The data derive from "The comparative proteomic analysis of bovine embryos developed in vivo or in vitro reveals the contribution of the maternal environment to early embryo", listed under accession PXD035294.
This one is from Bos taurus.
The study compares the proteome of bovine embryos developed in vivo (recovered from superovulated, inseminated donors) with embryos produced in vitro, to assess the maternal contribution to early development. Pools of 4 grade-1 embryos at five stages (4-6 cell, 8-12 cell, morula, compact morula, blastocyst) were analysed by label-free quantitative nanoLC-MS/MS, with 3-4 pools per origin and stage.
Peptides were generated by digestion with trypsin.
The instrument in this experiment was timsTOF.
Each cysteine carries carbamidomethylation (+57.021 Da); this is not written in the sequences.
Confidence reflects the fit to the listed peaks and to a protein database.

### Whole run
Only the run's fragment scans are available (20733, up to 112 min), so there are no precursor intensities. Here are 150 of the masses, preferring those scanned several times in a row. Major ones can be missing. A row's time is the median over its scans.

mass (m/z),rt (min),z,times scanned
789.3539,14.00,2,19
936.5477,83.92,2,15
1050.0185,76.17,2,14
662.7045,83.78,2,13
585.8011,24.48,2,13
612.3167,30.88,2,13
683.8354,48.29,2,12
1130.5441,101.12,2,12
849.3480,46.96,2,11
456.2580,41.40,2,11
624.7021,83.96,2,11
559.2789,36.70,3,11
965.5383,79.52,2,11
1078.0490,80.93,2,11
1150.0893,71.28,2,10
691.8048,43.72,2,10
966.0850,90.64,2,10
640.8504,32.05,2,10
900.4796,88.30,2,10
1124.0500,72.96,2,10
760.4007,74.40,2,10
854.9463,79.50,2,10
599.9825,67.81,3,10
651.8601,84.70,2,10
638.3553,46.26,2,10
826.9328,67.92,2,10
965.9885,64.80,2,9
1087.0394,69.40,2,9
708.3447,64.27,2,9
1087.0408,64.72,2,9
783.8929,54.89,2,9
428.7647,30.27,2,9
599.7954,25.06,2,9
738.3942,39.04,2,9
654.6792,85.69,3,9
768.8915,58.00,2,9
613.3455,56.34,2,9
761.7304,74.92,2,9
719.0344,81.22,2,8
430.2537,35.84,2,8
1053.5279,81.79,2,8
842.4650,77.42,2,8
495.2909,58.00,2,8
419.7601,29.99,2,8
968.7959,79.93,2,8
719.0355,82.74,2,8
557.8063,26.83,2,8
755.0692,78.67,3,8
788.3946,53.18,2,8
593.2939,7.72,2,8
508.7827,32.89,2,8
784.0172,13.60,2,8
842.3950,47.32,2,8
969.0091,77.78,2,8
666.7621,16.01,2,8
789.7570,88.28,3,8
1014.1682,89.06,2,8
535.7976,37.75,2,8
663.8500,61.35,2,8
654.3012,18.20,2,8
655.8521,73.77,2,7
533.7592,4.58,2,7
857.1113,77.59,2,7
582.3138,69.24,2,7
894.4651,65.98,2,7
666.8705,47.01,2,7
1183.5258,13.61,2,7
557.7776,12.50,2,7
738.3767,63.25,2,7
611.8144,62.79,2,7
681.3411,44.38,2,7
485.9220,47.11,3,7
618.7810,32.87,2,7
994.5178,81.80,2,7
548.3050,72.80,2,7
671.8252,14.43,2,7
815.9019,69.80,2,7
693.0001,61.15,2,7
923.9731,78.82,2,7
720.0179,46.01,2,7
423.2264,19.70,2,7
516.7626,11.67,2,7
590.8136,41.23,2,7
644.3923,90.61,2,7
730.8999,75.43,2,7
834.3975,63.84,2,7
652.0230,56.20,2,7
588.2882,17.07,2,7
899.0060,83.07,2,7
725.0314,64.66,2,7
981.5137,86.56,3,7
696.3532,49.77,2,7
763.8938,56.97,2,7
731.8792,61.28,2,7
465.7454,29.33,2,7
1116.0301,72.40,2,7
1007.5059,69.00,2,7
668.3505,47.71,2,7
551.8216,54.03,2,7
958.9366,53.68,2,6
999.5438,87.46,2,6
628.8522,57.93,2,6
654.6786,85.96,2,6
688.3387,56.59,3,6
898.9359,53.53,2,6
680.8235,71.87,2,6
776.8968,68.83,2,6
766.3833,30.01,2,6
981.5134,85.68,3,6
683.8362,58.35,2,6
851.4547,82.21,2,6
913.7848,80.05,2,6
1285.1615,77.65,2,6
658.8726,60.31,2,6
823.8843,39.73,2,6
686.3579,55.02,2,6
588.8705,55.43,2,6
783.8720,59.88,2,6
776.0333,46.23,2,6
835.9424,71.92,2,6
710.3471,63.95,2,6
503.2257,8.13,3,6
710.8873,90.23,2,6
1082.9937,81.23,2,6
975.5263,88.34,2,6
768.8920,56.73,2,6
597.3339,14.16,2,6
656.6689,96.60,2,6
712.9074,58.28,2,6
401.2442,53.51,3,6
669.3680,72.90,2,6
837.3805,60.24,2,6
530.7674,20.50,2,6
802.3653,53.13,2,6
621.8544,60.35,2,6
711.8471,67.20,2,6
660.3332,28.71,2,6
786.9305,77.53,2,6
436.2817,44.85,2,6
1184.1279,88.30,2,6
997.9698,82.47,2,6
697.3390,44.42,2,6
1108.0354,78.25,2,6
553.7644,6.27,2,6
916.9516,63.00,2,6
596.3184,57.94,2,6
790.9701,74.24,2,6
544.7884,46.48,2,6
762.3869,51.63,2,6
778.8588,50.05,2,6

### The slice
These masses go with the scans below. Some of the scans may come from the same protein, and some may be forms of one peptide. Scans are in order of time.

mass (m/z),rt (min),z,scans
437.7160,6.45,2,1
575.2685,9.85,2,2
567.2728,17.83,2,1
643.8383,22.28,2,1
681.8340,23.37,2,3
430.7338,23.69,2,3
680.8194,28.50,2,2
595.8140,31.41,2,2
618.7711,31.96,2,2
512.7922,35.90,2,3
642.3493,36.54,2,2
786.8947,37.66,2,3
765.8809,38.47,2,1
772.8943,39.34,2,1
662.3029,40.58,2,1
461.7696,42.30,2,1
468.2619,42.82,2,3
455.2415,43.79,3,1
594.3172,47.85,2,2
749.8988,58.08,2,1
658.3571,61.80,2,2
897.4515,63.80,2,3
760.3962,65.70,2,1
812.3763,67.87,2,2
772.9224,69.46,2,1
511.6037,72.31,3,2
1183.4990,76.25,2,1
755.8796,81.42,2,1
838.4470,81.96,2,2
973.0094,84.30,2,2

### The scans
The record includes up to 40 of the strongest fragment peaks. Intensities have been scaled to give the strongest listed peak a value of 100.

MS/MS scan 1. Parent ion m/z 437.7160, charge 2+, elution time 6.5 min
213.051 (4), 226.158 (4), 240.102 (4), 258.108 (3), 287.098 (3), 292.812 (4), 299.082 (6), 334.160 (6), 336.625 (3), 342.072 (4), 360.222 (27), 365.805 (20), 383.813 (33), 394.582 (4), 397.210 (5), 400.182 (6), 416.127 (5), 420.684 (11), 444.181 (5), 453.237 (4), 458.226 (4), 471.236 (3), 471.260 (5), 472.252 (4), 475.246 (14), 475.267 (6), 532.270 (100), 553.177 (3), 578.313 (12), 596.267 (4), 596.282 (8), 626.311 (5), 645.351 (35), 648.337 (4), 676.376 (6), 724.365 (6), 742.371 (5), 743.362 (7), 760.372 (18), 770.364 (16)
Best match: NDLGDGGVK [confident, 99%]
Assigned peaks:
360.222: y4
475.246: y5
532.270: y6
645.351: y7
760.372: y8
400.182: b4
458.226: y5-NH3
742.371: y8-H2O
743.362: y8-NH3
213.051: b2-NH3
287.098: internal GDGG

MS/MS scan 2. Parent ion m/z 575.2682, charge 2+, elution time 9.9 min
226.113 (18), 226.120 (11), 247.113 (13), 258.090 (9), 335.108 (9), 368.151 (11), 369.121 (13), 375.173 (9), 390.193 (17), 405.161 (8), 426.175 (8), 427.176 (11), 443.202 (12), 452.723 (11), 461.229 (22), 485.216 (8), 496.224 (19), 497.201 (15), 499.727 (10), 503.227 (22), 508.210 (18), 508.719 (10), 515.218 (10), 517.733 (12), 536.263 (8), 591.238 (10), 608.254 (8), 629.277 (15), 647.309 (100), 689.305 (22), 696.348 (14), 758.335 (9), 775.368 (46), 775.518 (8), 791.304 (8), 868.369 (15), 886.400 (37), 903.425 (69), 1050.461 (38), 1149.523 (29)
Best match: VM(ox)QQWAENK [confident, 99%]
Assigned peaks:
390.193: y3
461.229: y4
647.309: y5
775.368: y6
903.425: y7
1050.461: y8
247.113: b2
375.173: b3
503.227: b4
689.305: b5
758.335: y6-NH3
886.400: y7-NH3
485.216: b4-H2O
1149.523: prec
443.202: internal QQW
515.218: internal QWAE

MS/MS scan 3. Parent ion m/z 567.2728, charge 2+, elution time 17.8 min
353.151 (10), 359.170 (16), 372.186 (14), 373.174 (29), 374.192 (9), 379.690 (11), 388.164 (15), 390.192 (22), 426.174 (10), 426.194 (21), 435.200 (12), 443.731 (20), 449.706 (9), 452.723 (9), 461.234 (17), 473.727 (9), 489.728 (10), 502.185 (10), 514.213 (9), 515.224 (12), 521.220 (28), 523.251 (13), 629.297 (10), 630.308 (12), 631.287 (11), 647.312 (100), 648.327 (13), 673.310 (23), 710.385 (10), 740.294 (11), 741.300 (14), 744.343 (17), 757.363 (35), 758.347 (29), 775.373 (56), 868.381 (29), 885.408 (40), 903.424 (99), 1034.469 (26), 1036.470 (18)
Against scan 2, this peptide measures about 15.99 Da lighter. Shared peaks include scan 2's y3, y4, y5, y6 and y7. Shifted by that mass: scan 2's b5 to 673.310, y8 to 1034.469.
Best match: VMQQWAENK [confident, 99%]
Assigned peaks:
390.192: y3
461.234: y4
647.312: y5
775.373: y6
903.424: y7
1034.469: y8
359.170: b3
673.310: b5
744.343: b6
372.186: y3-H2O
373.174: y3-NH3
629.297: y5-H2O
757.363: y6-H2O
758.347: y6-NH3
885.408: y7-H2O
388.164: internal MQQ
515.224: internal QWAE

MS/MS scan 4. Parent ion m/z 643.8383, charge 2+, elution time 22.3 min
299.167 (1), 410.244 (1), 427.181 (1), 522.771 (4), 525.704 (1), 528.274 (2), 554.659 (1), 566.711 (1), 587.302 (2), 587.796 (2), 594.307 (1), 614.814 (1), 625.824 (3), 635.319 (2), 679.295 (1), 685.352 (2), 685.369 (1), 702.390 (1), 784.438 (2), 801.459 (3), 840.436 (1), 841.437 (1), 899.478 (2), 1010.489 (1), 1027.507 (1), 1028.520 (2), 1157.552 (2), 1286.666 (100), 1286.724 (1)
Best match: IEENVEELRR [fairly confident, 90%]
Assigned peaks:
702.390: y5
801.459: y6
522.771: y8(2+)
587.302: y9(2+)
685.369: y5-NH3
784.438: y6-NH3
1027.507: y8-NH3
635.319: prec-NH3(2+)
1286.666: prec

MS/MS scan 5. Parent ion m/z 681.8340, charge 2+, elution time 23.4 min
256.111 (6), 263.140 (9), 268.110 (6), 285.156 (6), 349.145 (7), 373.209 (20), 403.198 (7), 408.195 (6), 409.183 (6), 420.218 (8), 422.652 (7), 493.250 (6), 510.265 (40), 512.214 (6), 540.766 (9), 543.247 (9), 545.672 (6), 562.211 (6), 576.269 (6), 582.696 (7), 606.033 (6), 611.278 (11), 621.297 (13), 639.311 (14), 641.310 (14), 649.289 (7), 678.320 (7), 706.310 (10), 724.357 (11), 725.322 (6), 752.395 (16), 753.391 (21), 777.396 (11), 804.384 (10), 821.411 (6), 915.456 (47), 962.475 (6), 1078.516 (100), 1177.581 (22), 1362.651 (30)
Best match: GQVYYLEHPEK [confident, 99%]
Assigned peaks:
373.209: y3
510.265: y4
639.311: y5
752.395: y6
915.456: y7
1078.516: y8
1177.581: y9
285.156: b3
611.278: b5
724.357: b6
493.250: y4-NH3
621.297: y5-H2O
263.140: internal VY

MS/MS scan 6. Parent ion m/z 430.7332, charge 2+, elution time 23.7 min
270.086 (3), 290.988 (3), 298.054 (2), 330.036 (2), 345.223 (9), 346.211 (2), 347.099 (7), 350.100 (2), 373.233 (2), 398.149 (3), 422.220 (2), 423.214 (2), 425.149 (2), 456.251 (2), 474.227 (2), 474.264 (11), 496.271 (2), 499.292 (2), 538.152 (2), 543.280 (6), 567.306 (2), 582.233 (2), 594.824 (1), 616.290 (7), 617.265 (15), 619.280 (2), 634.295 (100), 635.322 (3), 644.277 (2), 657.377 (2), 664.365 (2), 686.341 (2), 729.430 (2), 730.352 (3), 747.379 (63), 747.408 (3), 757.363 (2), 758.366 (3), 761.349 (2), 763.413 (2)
Best match: ILCEGLR [confident, 98%]
Assigned peaks:
345.223: y3
474.264: y4
634.295: y5
747.379: y6
456.251: y4-H2O
616.290: y5-H2O
617.265: y5-NH3
730.352: y6-NH3
422.220: prec-NH3(2+)
347.099: internal CEG

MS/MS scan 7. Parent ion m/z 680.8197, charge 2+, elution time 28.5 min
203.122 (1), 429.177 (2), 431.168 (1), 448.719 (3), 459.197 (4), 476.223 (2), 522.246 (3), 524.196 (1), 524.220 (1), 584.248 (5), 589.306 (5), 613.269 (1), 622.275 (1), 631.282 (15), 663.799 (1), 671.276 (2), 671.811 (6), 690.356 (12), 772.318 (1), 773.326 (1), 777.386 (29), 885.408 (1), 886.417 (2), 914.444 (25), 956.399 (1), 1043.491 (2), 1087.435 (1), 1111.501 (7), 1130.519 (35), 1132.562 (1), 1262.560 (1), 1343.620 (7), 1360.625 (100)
Best match: VMSEHSTLWDR [confident, 99%]
Assigned peaks:
476.223: y3
589.306: y4
690.356: y5
777.386: y6
914.444: y7
1043.491: y8
522.246: y8(2+)
1130.519: y9
631.282: y10(2+)
584.248: b5
671.276: b6
885.408: b8
459.197: y3-NH3
448.719: y7-H2O(2+)
622.275: y10-H2O(2+)
429.177: b4-H2O
203.122: a2
671.811: prec-H2O(2+)
1360.625: prec

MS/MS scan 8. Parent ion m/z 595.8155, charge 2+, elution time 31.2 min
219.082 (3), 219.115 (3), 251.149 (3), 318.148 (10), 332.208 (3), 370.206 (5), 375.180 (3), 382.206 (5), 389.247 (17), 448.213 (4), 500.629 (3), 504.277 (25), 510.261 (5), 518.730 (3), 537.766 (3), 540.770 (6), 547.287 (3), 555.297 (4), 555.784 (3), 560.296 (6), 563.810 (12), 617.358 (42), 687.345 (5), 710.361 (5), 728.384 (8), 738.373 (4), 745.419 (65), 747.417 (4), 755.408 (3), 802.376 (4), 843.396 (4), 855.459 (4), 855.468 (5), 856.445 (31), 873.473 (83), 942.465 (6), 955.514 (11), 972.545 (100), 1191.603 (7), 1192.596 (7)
Best match: AM(ox)VQQLDTLR [confident, 99%]
Assigned peaks:
389.247: y3
504.277: y4
617.358: y5
745.419: y6
873.473: y7
972.545: y8
560.296: y9(2+)
219.082: b2
318.148: b3
687.345: b6
802.376: b7
728.384: y6-NH3
855.468: y7-H2O
856.445: y7-NH3
955.514: y8-NH3
382.206: b4-CH4SO
738.373: b7-CH4SO
563.810: prec-CH4SO(2+)
370.206: internal QQL

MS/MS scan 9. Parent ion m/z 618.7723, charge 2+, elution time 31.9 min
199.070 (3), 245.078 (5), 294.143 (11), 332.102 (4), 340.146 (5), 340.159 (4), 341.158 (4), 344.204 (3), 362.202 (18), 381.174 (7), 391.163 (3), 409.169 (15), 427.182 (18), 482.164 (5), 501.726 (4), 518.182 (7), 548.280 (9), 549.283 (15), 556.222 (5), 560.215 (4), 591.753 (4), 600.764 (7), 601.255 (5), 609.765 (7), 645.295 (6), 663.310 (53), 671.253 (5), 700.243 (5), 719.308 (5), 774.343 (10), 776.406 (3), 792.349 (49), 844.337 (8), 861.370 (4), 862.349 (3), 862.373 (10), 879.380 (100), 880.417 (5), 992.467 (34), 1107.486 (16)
Best match: EDLSEDWSQK [confident, 99%]
Assigned peaks:
362.202: y3
548.280: y4
663.310: y5
792.349: y6
879.380: y7
992.467: y8
1107.486: y9
245.078: b2
645.295: y5-H2O
774.343: y6-H2O
861.370: y7-H2O
862.349: y7-NH3
340.146: b3-H2O
427.182: b4-H2O
556.222: b5-H2O
671.253: b6-H2O
609.765: prec-H2O(2+)

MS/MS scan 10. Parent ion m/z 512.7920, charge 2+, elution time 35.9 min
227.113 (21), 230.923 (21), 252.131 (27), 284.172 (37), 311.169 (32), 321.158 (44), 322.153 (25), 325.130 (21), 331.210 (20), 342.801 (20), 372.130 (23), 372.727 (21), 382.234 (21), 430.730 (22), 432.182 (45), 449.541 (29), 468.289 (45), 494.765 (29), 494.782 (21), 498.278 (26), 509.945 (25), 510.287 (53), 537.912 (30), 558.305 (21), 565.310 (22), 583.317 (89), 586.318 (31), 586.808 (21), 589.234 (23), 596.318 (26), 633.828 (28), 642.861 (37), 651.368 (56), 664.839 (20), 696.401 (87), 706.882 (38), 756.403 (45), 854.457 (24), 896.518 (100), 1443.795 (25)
Best match: QSILDLAHK [confident, 99%]
Assigned peaks:
284.172: y2
468.289: y4
583.317: y5
696.401: y6
896.518: y8
565.310: y5-H2O
311.169: b3-H2O
430.730: b8-H2O(2+)

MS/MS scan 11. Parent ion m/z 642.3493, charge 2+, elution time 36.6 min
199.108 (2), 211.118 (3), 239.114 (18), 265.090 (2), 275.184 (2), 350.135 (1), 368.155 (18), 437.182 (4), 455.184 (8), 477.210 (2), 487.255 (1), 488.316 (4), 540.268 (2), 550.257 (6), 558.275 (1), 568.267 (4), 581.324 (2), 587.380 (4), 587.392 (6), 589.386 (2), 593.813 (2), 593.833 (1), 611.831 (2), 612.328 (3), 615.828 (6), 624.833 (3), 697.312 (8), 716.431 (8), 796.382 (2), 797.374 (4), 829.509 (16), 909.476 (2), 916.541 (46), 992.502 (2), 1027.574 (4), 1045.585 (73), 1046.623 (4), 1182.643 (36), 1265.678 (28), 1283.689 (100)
Best match: THESLEVLTVR [confident, 99%]
Assigned peaks:
488.316: y4
587.392: y5
716.431: y6
829.509: y7
916.541: y8
1045.585: y9
1182.643: y10
239.114: b2
368.155: b3
455.184: b4
568.267: b5
697.312: b6
796.382: b7
909.476: b8
1027.574: y9-H2O
437.182: b4-H2O
550.257: b5-H2O
992.502: b9-H2O
211.118: a2
1283.689: prec

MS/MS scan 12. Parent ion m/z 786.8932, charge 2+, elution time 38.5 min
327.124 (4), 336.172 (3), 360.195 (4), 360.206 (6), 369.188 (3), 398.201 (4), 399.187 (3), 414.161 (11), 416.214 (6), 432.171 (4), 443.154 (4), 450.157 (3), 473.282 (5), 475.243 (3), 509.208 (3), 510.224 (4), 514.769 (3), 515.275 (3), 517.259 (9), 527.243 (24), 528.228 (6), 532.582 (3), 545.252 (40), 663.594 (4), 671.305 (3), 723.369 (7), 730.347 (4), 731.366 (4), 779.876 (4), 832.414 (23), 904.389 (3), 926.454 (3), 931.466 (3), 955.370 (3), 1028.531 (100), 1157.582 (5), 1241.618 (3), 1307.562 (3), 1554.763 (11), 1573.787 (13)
Best match: LSNTEPVTEELGQR [confident, 99%]
Assigned peaks:
360.195: y3
473.282: y4
731.366: y6
832.414: y7
931.466: y8
1028.531: y9
514.769: y9(2+)
1157.582: y10
730.347: y13(2+)
416.214: b4
545.252: b5
1241.618: y11-NH3
398.201: b4-H2O
399.187: b4-NH3
527.243: b5-H2O
528.228: b5-NH3
723.369: b7-H2O
517.259: a5
432.171: internal SNTE
515.275: y9(2+) isotope

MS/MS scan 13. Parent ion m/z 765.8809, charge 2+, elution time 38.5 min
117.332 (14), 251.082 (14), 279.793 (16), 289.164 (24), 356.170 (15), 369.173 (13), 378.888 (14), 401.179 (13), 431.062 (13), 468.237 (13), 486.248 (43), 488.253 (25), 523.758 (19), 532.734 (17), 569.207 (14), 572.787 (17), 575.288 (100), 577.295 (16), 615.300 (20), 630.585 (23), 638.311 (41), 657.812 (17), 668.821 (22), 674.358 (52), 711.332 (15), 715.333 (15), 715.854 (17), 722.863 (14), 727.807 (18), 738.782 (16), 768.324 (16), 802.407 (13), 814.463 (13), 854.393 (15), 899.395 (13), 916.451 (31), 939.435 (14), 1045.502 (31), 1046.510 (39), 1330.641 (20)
Best match: SLADVENQVSAQNR [confident, 99%]
Assigned peaks:
289.164: y2
488.253: y4
575.288: y5
674.358: y6
802.407: y7
916.451: y8
1045.502: y9
572.787: y10(2+)
1330.641: y12
486.248: b5
615.300: b6
369.173: b4-H2O
468.237: b5-H2O
711.332: b7-H2O
939.435: b9-NH3
401.179: internal SAQN
1046.510: y9 isotope

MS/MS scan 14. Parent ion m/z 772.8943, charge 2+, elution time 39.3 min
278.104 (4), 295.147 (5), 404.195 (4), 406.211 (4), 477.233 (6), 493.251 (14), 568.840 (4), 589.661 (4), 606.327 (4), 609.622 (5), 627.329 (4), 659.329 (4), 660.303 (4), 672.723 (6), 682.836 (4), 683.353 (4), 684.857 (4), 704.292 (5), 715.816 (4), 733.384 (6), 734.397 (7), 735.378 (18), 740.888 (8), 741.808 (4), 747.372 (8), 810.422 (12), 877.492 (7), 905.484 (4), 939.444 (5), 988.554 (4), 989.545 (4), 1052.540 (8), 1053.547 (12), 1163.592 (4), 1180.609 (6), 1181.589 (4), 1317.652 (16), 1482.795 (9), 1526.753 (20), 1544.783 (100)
Best match: LNHQLEGLAFQM(ox)K [confident, 99%]
Assigned peaks:
810.422: y7
939.444: y8
1052.540: y9
1180.609: y10
1317.652: y11
659.329: y11(2+)
493.251: b4
606.327: b5
735.378: b6
905.484: b8
404.195: y3-H2O
1163.592: y10-NH3
627.329: y11-CH4SO(2+)
877.492: a8
1544.783: prec

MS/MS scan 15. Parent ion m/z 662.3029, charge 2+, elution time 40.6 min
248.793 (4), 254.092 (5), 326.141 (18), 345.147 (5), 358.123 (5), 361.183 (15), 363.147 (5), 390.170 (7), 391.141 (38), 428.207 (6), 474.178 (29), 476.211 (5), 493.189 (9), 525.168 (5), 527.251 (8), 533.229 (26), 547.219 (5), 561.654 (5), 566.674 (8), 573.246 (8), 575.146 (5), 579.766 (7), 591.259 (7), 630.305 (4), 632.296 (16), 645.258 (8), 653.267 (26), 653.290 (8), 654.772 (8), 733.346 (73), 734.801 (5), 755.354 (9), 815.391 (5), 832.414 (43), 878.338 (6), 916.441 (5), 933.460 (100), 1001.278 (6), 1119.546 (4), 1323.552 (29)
Best match: FGWTGPKCDQK [fairly confident, 85%]
Assigned peaks:
832.414: y7
933.460: y8
1119.546: y9
579.766: y10-H2O(2+)

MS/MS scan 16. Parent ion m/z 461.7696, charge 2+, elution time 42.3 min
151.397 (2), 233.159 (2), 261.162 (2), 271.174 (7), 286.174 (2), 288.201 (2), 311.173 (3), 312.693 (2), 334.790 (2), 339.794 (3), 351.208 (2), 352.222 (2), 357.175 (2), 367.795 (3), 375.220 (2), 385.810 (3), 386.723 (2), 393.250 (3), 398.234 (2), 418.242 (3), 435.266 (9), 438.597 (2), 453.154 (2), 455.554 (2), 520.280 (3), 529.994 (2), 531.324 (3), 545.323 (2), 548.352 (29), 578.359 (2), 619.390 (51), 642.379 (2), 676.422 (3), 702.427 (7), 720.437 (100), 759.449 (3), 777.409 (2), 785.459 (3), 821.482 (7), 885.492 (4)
Best match: TTTALFLR [confident, 99%]
Assigned peaks:
288.201: y2
435.266: y3
548.352: y4
619.390: y5
720.437: y6
821.482: y7
271.174: y2-NH3
418.242: y3-NH3
531.324: y4-NH3
702.427: y6-H2O
357.175: b4-H2O
286.174: internal TAL

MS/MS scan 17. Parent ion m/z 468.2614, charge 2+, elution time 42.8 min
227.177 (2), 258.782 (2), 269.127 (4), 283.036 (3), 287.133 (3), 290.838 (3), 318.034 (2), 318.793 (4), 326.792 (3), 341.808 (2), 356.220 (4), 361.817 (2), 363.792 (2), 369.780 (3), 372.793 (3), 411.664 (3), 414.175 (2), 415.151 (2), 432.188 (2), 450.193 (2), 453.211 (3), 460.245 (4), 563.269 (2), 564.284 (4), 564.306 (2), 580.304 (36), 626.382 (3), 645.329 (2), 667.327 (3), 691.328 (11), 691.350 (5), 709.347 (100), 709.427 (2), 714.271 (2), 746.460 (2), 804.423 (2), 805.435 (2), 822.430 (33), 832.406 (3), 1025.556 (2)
Best match: LLELYER [fairly confident, 95%]
Assigned peaks:
580.304: y4
709.347: y5
822.430: y6
227.177: b2
356.220: b3
287.133: y2-NH3
450.193: y3-NH3
563.269: y4-NH3
691.350: y5-H2O
804.423: y6-H2O

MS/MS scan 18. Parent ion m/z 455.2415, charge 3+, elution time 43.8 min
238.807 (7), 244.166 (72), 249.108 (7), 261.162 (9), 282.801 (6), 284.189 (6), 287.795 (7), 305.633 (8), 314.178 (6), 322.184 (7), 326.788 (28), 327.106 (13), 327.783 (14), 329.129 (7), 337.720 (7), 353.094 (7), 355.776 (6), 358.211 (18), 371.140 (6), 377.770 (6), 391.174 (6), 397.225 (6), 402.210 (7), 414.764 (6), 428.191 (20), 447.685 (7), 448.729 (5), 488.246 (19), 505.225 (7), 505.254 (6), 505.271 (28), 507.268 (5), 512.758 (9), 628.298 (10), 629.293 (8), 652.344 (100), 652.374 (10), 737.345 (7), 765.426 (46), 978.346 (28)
Best match: no confident match

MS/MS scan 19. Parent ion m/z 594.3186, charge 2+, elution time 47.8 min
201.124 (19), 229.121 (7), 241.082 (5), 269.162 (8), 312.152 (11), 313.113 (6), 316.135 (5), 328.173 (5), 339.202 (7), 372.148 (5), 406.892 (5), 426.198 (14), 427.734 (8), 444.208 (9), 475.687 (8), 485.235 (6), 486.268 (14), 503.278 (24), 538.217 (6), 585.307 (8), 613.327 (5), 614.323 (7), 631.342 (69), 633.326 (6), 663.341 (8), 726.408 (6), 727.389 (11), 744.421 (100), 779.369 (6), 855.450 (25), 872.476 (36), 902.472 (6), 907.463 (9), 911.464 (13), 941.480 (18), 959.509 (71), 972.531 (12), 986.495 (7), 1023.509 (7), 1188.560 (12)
Best match: DLSQLQENLK [confident, 99%]
Assigned peaks:
503.278: y4
631.342: y5
744.421: y6
872.476: y7
959.509: y8
229.121: b2
444.208: b4
613.327: y5-H2O
614.323: y5-NH3
726.408: y6-H2O
727.389: y6-NH3
855.450: y7-NH3
427.734: y7-H2O(2+)
426.198: b4-H2O
1023.509: b9-H2O
201.124: a2
585.307: prec-H2O(2+)
372.148: internal QEN
485.235: internal LQEN

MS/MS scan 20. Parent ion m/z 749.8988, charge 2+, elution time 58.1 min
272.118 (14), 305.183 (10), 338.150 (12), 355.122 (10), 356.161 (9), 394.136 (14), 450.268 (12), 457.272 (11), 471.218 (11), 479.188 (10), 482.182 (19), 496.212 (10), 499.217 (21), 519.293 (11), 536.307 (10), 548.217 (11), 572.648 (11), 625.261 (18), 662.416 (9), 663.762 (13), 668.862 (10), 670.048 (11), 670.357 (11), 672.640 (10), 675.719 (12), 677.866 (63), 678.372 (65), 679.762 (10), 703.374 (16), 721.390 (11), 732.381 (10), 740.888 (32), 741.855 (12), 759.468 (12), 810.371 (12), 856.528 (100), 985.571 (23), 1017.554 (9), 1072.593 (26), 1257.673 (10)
Best match: GSPNASEPPLVFVGK [confident, 99%]
Assigned peaks:
450.268: y4
662.416: y6
759.468: y7
856.528: y8
985.571: y9
1072.593: y10
1257.673: y12
677.866: y13(2+)
721.390: y14(2+)
356.161: b4
668.862: y13-H2O(2+)
338.150: b4-H2O
496.212: b6-H2O
625.261: b7-H2O
740.888: prec-H2O(2+)
678.372: y13(2+) isotope

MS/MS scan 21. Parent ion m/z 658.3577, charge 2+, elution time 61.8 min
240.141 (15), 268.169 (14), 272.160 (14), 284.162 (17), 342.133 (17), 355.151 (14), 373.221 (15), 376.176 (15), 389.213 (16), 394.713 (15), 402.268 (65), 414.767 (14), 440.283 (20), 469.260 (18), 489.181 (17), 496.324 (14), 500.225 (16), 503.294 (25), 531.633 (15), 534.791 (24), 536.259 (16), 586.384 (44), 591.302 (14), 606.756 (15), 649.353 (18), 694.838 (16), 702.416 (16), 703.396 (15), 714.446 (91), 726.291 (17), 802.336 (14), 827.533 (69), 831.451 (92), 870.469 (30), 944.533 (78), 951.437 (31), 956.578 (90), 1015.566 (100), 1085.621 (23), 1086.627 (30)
Best match: TEEELQAILAAK [confident, 99%]
Assigned peaks:
402.268: y4
586.384: y6
714.446: y7
827.533: y8
956.578: y9
1085.621: y10
489.181: b4
272.160: y3-NH3
534.791: y10-NH3(2+)
342.133: b3-H2O
649.353: prec-H2O(2+)
1086.627: y10 isotope

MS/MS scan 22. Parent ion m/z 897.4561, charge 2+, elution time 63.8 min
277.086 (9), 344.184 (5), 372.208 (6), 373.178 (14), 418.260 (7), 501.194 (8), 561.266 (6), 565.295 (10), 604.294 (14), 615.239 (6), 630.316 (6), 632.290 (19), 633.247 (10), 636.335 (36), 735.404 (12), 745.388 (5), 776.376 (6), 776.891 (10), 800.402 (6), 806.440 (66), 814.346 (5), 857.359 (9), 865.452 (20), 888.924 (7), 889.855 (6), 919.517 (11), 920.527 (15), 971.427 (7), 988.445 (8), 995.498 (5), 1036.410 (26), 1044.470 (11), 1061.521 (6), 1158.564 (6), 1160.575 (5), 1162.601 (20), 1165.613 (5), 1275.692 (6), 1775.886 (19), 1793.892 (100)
Best match: LEEM(ox)INELAVAM(ox)TAVK [confident, 99%]
Assigned peaks:
418.260: y4
565.295: y5
636.335: y6
735.404: y7
806.440: y8
919.517: y9
1162.601: y11
1275.692: y12
776.376: y14(2+)
632.290: b5
988.445: b8
1158.564: b10
501.194: b4-H2O
857.359: b7-H2O
971.427: b8-NH3
995.498: b9-CH4SO
344.184: a3
604.294: a5
865.452: prec-CH4SO(2+)
888.924: prec-NH3(2+)
1793.892: prec

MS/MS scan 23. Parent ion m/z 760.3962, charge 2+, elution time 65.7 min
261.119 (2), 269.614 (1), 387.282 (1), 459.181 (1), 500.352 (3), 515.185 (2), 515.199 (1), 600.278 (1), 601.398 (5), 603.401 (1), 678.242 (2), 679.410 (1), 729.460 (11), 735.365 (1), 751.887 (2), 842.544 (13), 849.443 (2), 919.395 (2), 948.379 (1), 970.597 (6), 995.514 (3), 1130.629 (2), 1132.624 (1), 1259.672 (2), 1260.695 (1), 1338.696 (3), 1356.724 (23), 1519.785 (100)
Best match: YPECQLQTLVLR [confident, 99%]
Assigned peaks:
500.352: y4
601.398: y5
729.460: y6
842.544: y7
970.597: y8
1130.629: y9
1259.672: y10
1356.724: y11
261.119: b2
678.242: b5
919.395: b7
1338.696: y11-H2O
751.887: prec-NH3(2+)
1519.785: prec
515.185: internal PECQ

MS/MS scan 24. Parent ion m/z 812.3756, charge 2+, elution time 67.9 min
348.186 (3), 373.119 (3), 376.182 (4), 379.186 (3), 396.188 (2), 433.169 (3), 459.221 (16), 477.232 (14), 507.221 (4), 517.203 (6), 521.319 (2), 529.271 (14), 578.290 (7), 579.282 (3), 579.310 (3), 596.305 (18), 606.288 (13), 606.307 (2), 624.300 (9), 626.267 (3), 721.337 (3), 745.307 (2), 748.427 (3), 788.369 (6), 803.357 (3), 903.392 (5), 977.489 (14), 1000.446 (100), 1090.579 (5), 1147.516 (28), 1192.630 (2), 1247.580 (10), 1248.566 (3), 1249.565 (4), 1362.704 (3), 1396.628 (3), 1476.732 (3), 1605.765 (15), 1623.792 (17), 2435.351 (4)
Best match: VEFTFPDCVPEGAR [fairly confident, 90%]
Assigned peaks:
529.271: y5
788.369: y7
903.392: y8
1000.446: y9
1147.516: y10
1248.566: y11
376.182: b3
477.232: b4
624.300: b5
459.221: b4-H2O
606.288: b5-H2O
348.186: a3
596.305: a5
373.119: internal PDC
396.188: internal FTF
1249.565: y11 isotope

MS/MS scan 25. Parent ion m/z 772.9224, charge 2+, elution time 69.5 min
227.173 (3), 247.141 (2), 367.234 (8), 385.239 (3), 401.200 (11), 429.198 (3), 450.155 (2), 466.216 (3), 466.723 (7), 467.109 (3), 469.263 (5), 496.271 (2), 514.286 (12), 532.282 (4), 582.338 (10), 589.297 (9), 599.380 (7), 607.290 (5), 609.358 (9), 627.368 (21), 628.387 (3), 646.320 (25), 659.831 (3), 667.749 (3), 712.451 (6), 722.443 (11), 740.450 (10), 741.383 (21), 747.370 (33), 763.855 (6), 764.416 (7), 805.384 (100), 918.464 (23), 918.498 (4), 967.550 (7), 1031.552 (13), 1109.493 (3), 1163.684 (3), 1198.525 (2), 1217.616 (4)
Best match: LLTGELLPTDGM(ox)IR [confident, 99%]
Assigned peaks:
607.290: y5
805.384: y7
918.464: y8
1031.552: y9
1217.616: y11
659.831: y12(2+)
227.173: b2
385.239: b4
514.286: b5
627.368: b6
740.450: b7
741.383: y7-CH4SO
967.550: y9-CH4SO
367.234: b4-H2O
496.271: b5-H2O
609.358: b6-H2O
722.443: b7-H2O
401.200: internal LTGE

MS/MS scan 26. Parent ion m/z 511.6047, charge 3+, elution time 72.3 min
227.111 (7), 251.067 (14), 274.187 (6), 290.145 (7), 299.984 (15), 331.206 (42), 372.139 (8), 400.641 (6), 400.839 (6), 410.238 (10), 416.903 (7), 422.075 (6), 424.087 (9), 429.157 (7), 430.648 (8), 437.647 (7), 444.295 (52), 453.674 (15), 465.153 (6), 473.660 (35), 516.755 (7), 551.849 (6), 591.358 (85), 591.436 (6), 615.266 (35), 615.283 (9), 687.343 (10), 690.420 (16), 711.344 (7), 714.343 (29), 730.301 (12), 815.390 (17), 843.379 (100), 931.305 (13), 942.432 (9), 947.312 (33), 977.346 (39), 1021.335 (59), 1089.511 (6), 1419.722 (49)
Best match: LDDRDVEVFLGVR [confident, 99%]
Assigned peaks:
274.187: y2
331.206: y3
444.295: y4
591.358: y5
690.420: y6
410.238: y7(2+)
1419.722: y12
615.266: b5
714.343: b6
843.379: b7
942.432: b8
1089.511: b9
815.390: a7

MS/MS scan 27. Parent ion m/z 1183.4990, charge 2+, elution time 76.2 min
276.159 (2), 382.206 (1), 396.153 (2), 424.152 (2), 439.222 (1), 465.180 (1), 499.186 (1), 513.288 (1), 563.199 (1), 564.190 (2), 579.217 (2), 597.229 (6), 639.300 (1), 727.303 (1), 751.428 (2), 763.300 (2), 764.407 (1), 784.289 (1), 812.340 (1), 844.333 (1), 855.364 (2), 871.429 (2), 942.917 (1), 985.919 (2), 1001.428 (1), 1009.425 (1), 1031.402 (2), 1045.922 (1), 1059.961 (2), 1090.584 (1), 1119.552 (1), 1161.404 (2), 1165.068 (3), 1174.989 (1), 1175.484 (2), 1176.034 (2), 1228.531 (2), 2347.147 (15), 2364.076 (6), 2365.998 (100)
Best match: M(ox)TFSNPSELDELMSEEAYEK [fairly confident, 90%]
Assigned peaks:
276.159: y2
439.222: y3
639.300: y5
855.364: y7
1228.531: y10
985.919: y17(2+)
396.153: b3
597.229: b5
465.180: b4-H2O
579.217: b5-H2O
763.300: b7-H2O
1174.989: prec-NH3(2+)
2365.998: prec
1175.484: prec-NH3(2+) isotope

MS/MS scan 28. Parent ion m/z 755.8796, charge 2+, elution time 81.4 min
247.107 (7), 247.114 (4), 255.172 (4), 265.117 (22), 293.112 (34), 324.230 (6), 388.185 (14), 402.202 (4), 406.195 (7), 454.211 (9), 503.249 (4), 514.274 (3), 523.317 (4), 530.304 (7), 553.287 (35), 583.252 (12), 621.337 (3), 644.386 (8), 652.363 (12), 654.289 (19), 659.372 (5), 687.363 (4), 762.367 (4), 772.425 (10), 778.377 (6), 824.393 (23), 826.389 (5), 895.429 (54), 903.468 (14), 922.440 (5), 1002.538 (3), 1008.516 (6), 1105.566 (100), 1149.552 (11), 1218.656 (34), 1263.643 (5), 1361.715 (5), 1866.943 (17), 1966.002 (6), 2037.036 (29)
Best match: EYLPIAGLAEFCK [confident, 99%]
Assigned peaks:
454.211: y3
583.252: y4
654.289: y5
824.393: y7
895.429: y8
1008.516: y9
1105.566: y10
553.287: y10(2+)
1218.656: y11
293.112: b2
406.195: b3
503.249: b4
687.363: b6
388.185: b3-H2O
265.117: a2
659.372: a6
324.230: internal LPI

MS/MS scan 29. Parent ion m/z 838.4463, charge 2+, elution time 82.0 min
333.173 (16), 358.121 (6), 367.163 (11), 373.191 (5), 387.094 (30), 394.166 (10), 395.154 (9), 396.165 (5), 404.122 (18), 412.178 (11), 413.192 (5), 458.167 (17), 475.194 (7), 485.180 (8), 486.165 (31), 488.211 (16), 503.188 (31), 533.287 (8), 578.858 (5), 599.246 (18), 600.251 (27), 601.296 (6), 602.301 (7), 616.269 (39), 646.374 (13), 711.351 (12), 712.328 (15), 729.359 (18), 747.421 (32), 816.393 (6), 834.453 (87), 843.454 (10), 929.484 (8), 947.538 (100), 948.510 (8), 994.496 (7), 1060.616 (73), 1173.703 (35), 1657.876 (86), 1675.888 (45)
Best match: QDCVLLLSTISLGEK [confident, 99%]
Assigned peaks:
333.173: y3
533.287: y5
646.374: y6
747.421: y7
834.453: y8
947.538: y9
1060.616: y10
1173.703: y11
404.122: b3
503.188: b4
616.269: b5
729.359: b6
929.484: b8
387.094: b3-NH3
485.180: b4-H2O
486.165: b4-NH3
599.246: b5-NH3
711.351: b6-H2O
712.328: b6-NH3
475.194: a4
1675.888: prec
373.191: internal CVL
488.211: internal DCVL

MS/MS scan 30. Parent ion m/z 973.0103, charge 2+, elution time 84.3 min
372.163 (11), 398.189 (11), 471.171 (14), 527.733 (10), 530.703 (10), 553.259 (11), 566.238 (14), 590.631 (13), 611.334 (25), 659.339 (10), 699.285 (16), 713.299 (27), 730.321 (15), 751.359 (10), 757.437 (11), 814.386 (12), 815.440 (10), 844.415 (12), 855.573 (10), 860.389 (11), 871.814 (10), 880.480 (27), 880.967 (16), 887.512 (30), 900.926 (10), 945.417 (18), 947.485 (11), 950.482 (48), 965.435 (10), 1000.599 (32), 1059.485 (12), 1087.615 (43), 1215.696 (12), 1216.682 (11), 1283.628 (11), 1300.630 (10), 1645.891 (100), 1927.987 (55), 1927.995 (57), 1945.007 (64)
Best match: GQNPWFQSIQIDTVAIK [fairly confident, 90%]
Assigned peaks:
887.512: y8
1000.599: y9
1087.615: y10
1215.696: y11
1645.891: y14
880.480: y15(2+)
730.321: b6
945.417: b8
566.238: b5-NH3
713.299: b6-NH3
1945.007: prec

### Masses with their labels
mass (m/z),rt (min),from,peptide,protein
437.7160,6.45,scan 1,NDLGDGGVK,NACHT domain-containing protein (G3N2C1)
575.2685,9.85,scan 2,VM(ox)QQWAENK,NLRP8
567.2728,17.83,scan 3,VMQQWAENK,NLRP8
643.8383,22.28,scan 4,IEENVEELRR,APOA4
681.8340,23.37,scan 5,GQVYYLEHPEK,HAPLN3
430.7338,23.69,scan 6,ILCEGLR,NACHT domain-containing protein (G3N2C1)
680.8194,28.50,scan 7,VMSEHSTLWDR,NLRP8
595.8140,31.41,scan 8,AM(ox)VQQLDTLR,APOA4
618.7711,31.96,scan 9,EDLSEDWSQK,NLRP8
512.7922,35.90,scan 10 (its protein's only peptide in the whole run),QSILDLAHK,BCAT1 (rests on one peptide)
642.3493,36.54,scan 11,THESLEVLTVR,NLRP8
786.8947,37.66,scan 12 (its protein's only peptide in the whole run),LSNTEPVTEELGQR,GNL3 (rests on one peptide)
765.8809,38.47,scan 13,SLADVENQVSAQNR,GOLGB1
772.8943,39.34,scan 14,LNHQLEGLAFQM(ox)K,APOA4
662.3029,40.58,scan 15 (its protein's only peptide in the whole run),FGWTGPKCDQK,DCT (rests on one peptide)
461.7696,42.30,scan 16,TTTALFLR,NACHT domain-containing protein (G3N2C1)
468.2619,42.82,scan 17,LLELYER,ABCF2
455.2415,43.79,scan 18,not assigned,-
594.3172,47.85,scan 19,DLSQLQENLK,CCAR1
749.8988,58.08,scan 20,GSPNASEPPLVFVGK,LAP3
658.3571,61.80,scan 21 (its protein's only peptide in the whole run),TEEELQAILAAK,PPAN (rests on one peptide)
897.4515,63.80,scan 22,LEEM(ox)INELAVAM(ox)TAVK,TMED2
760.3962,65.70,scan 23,YPECQLQTLVLR,NACHT domain-containing protein (G3N2C1)
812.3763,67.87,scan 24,VEFTFPDCVPEGAR,AURKA
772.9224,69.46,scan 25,LLTGELLPTDGM(ox)IR,ABCF2
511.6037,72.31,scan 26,LDDRDVEVFLGVR,NLRP8
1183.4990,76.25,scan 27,M(ox)TFSNPSELDELMSEEAYEK,GCSH
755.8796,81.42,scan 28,EYLPIAGLAEFCK,GOT2
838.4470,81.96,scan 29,QDCVLLLSTISLGEK,NPM2
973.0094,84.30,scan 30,GQNPWFQSIQIDTVAIK,SLC3A2

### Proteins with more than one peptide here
- Scans 1, 6, 16 and 23: 4 peptides of NACHT domain-containing protein (LOC100301263, G3N2C1). These scans cover residues 290-297 and 756-783 of its 937 residues.
- Scans 2, 3, 7, 9, 11 and 26: 5 peptides of NLR family pyrin domain containing 8 (NLRP8, E1BL33). These scans cover residues 159-169, 225-233, 302-311, 481-493 and 703-713 of its 1061 residues.
- Scans 4, 8 and 14: 3 peptides of Apolipoprotein A-IV (APOA4, Q32PJ2). These scans cover residues 212-221, 234-246 and 317-326 of its 380 residues.
- Scans 17 and 25: 2 peptides of ATP-binding cassette sub-family F member 2 (ABCF2, Q2KJA2). These scans cover residues 191-197 and 444-457 of its 625 residues.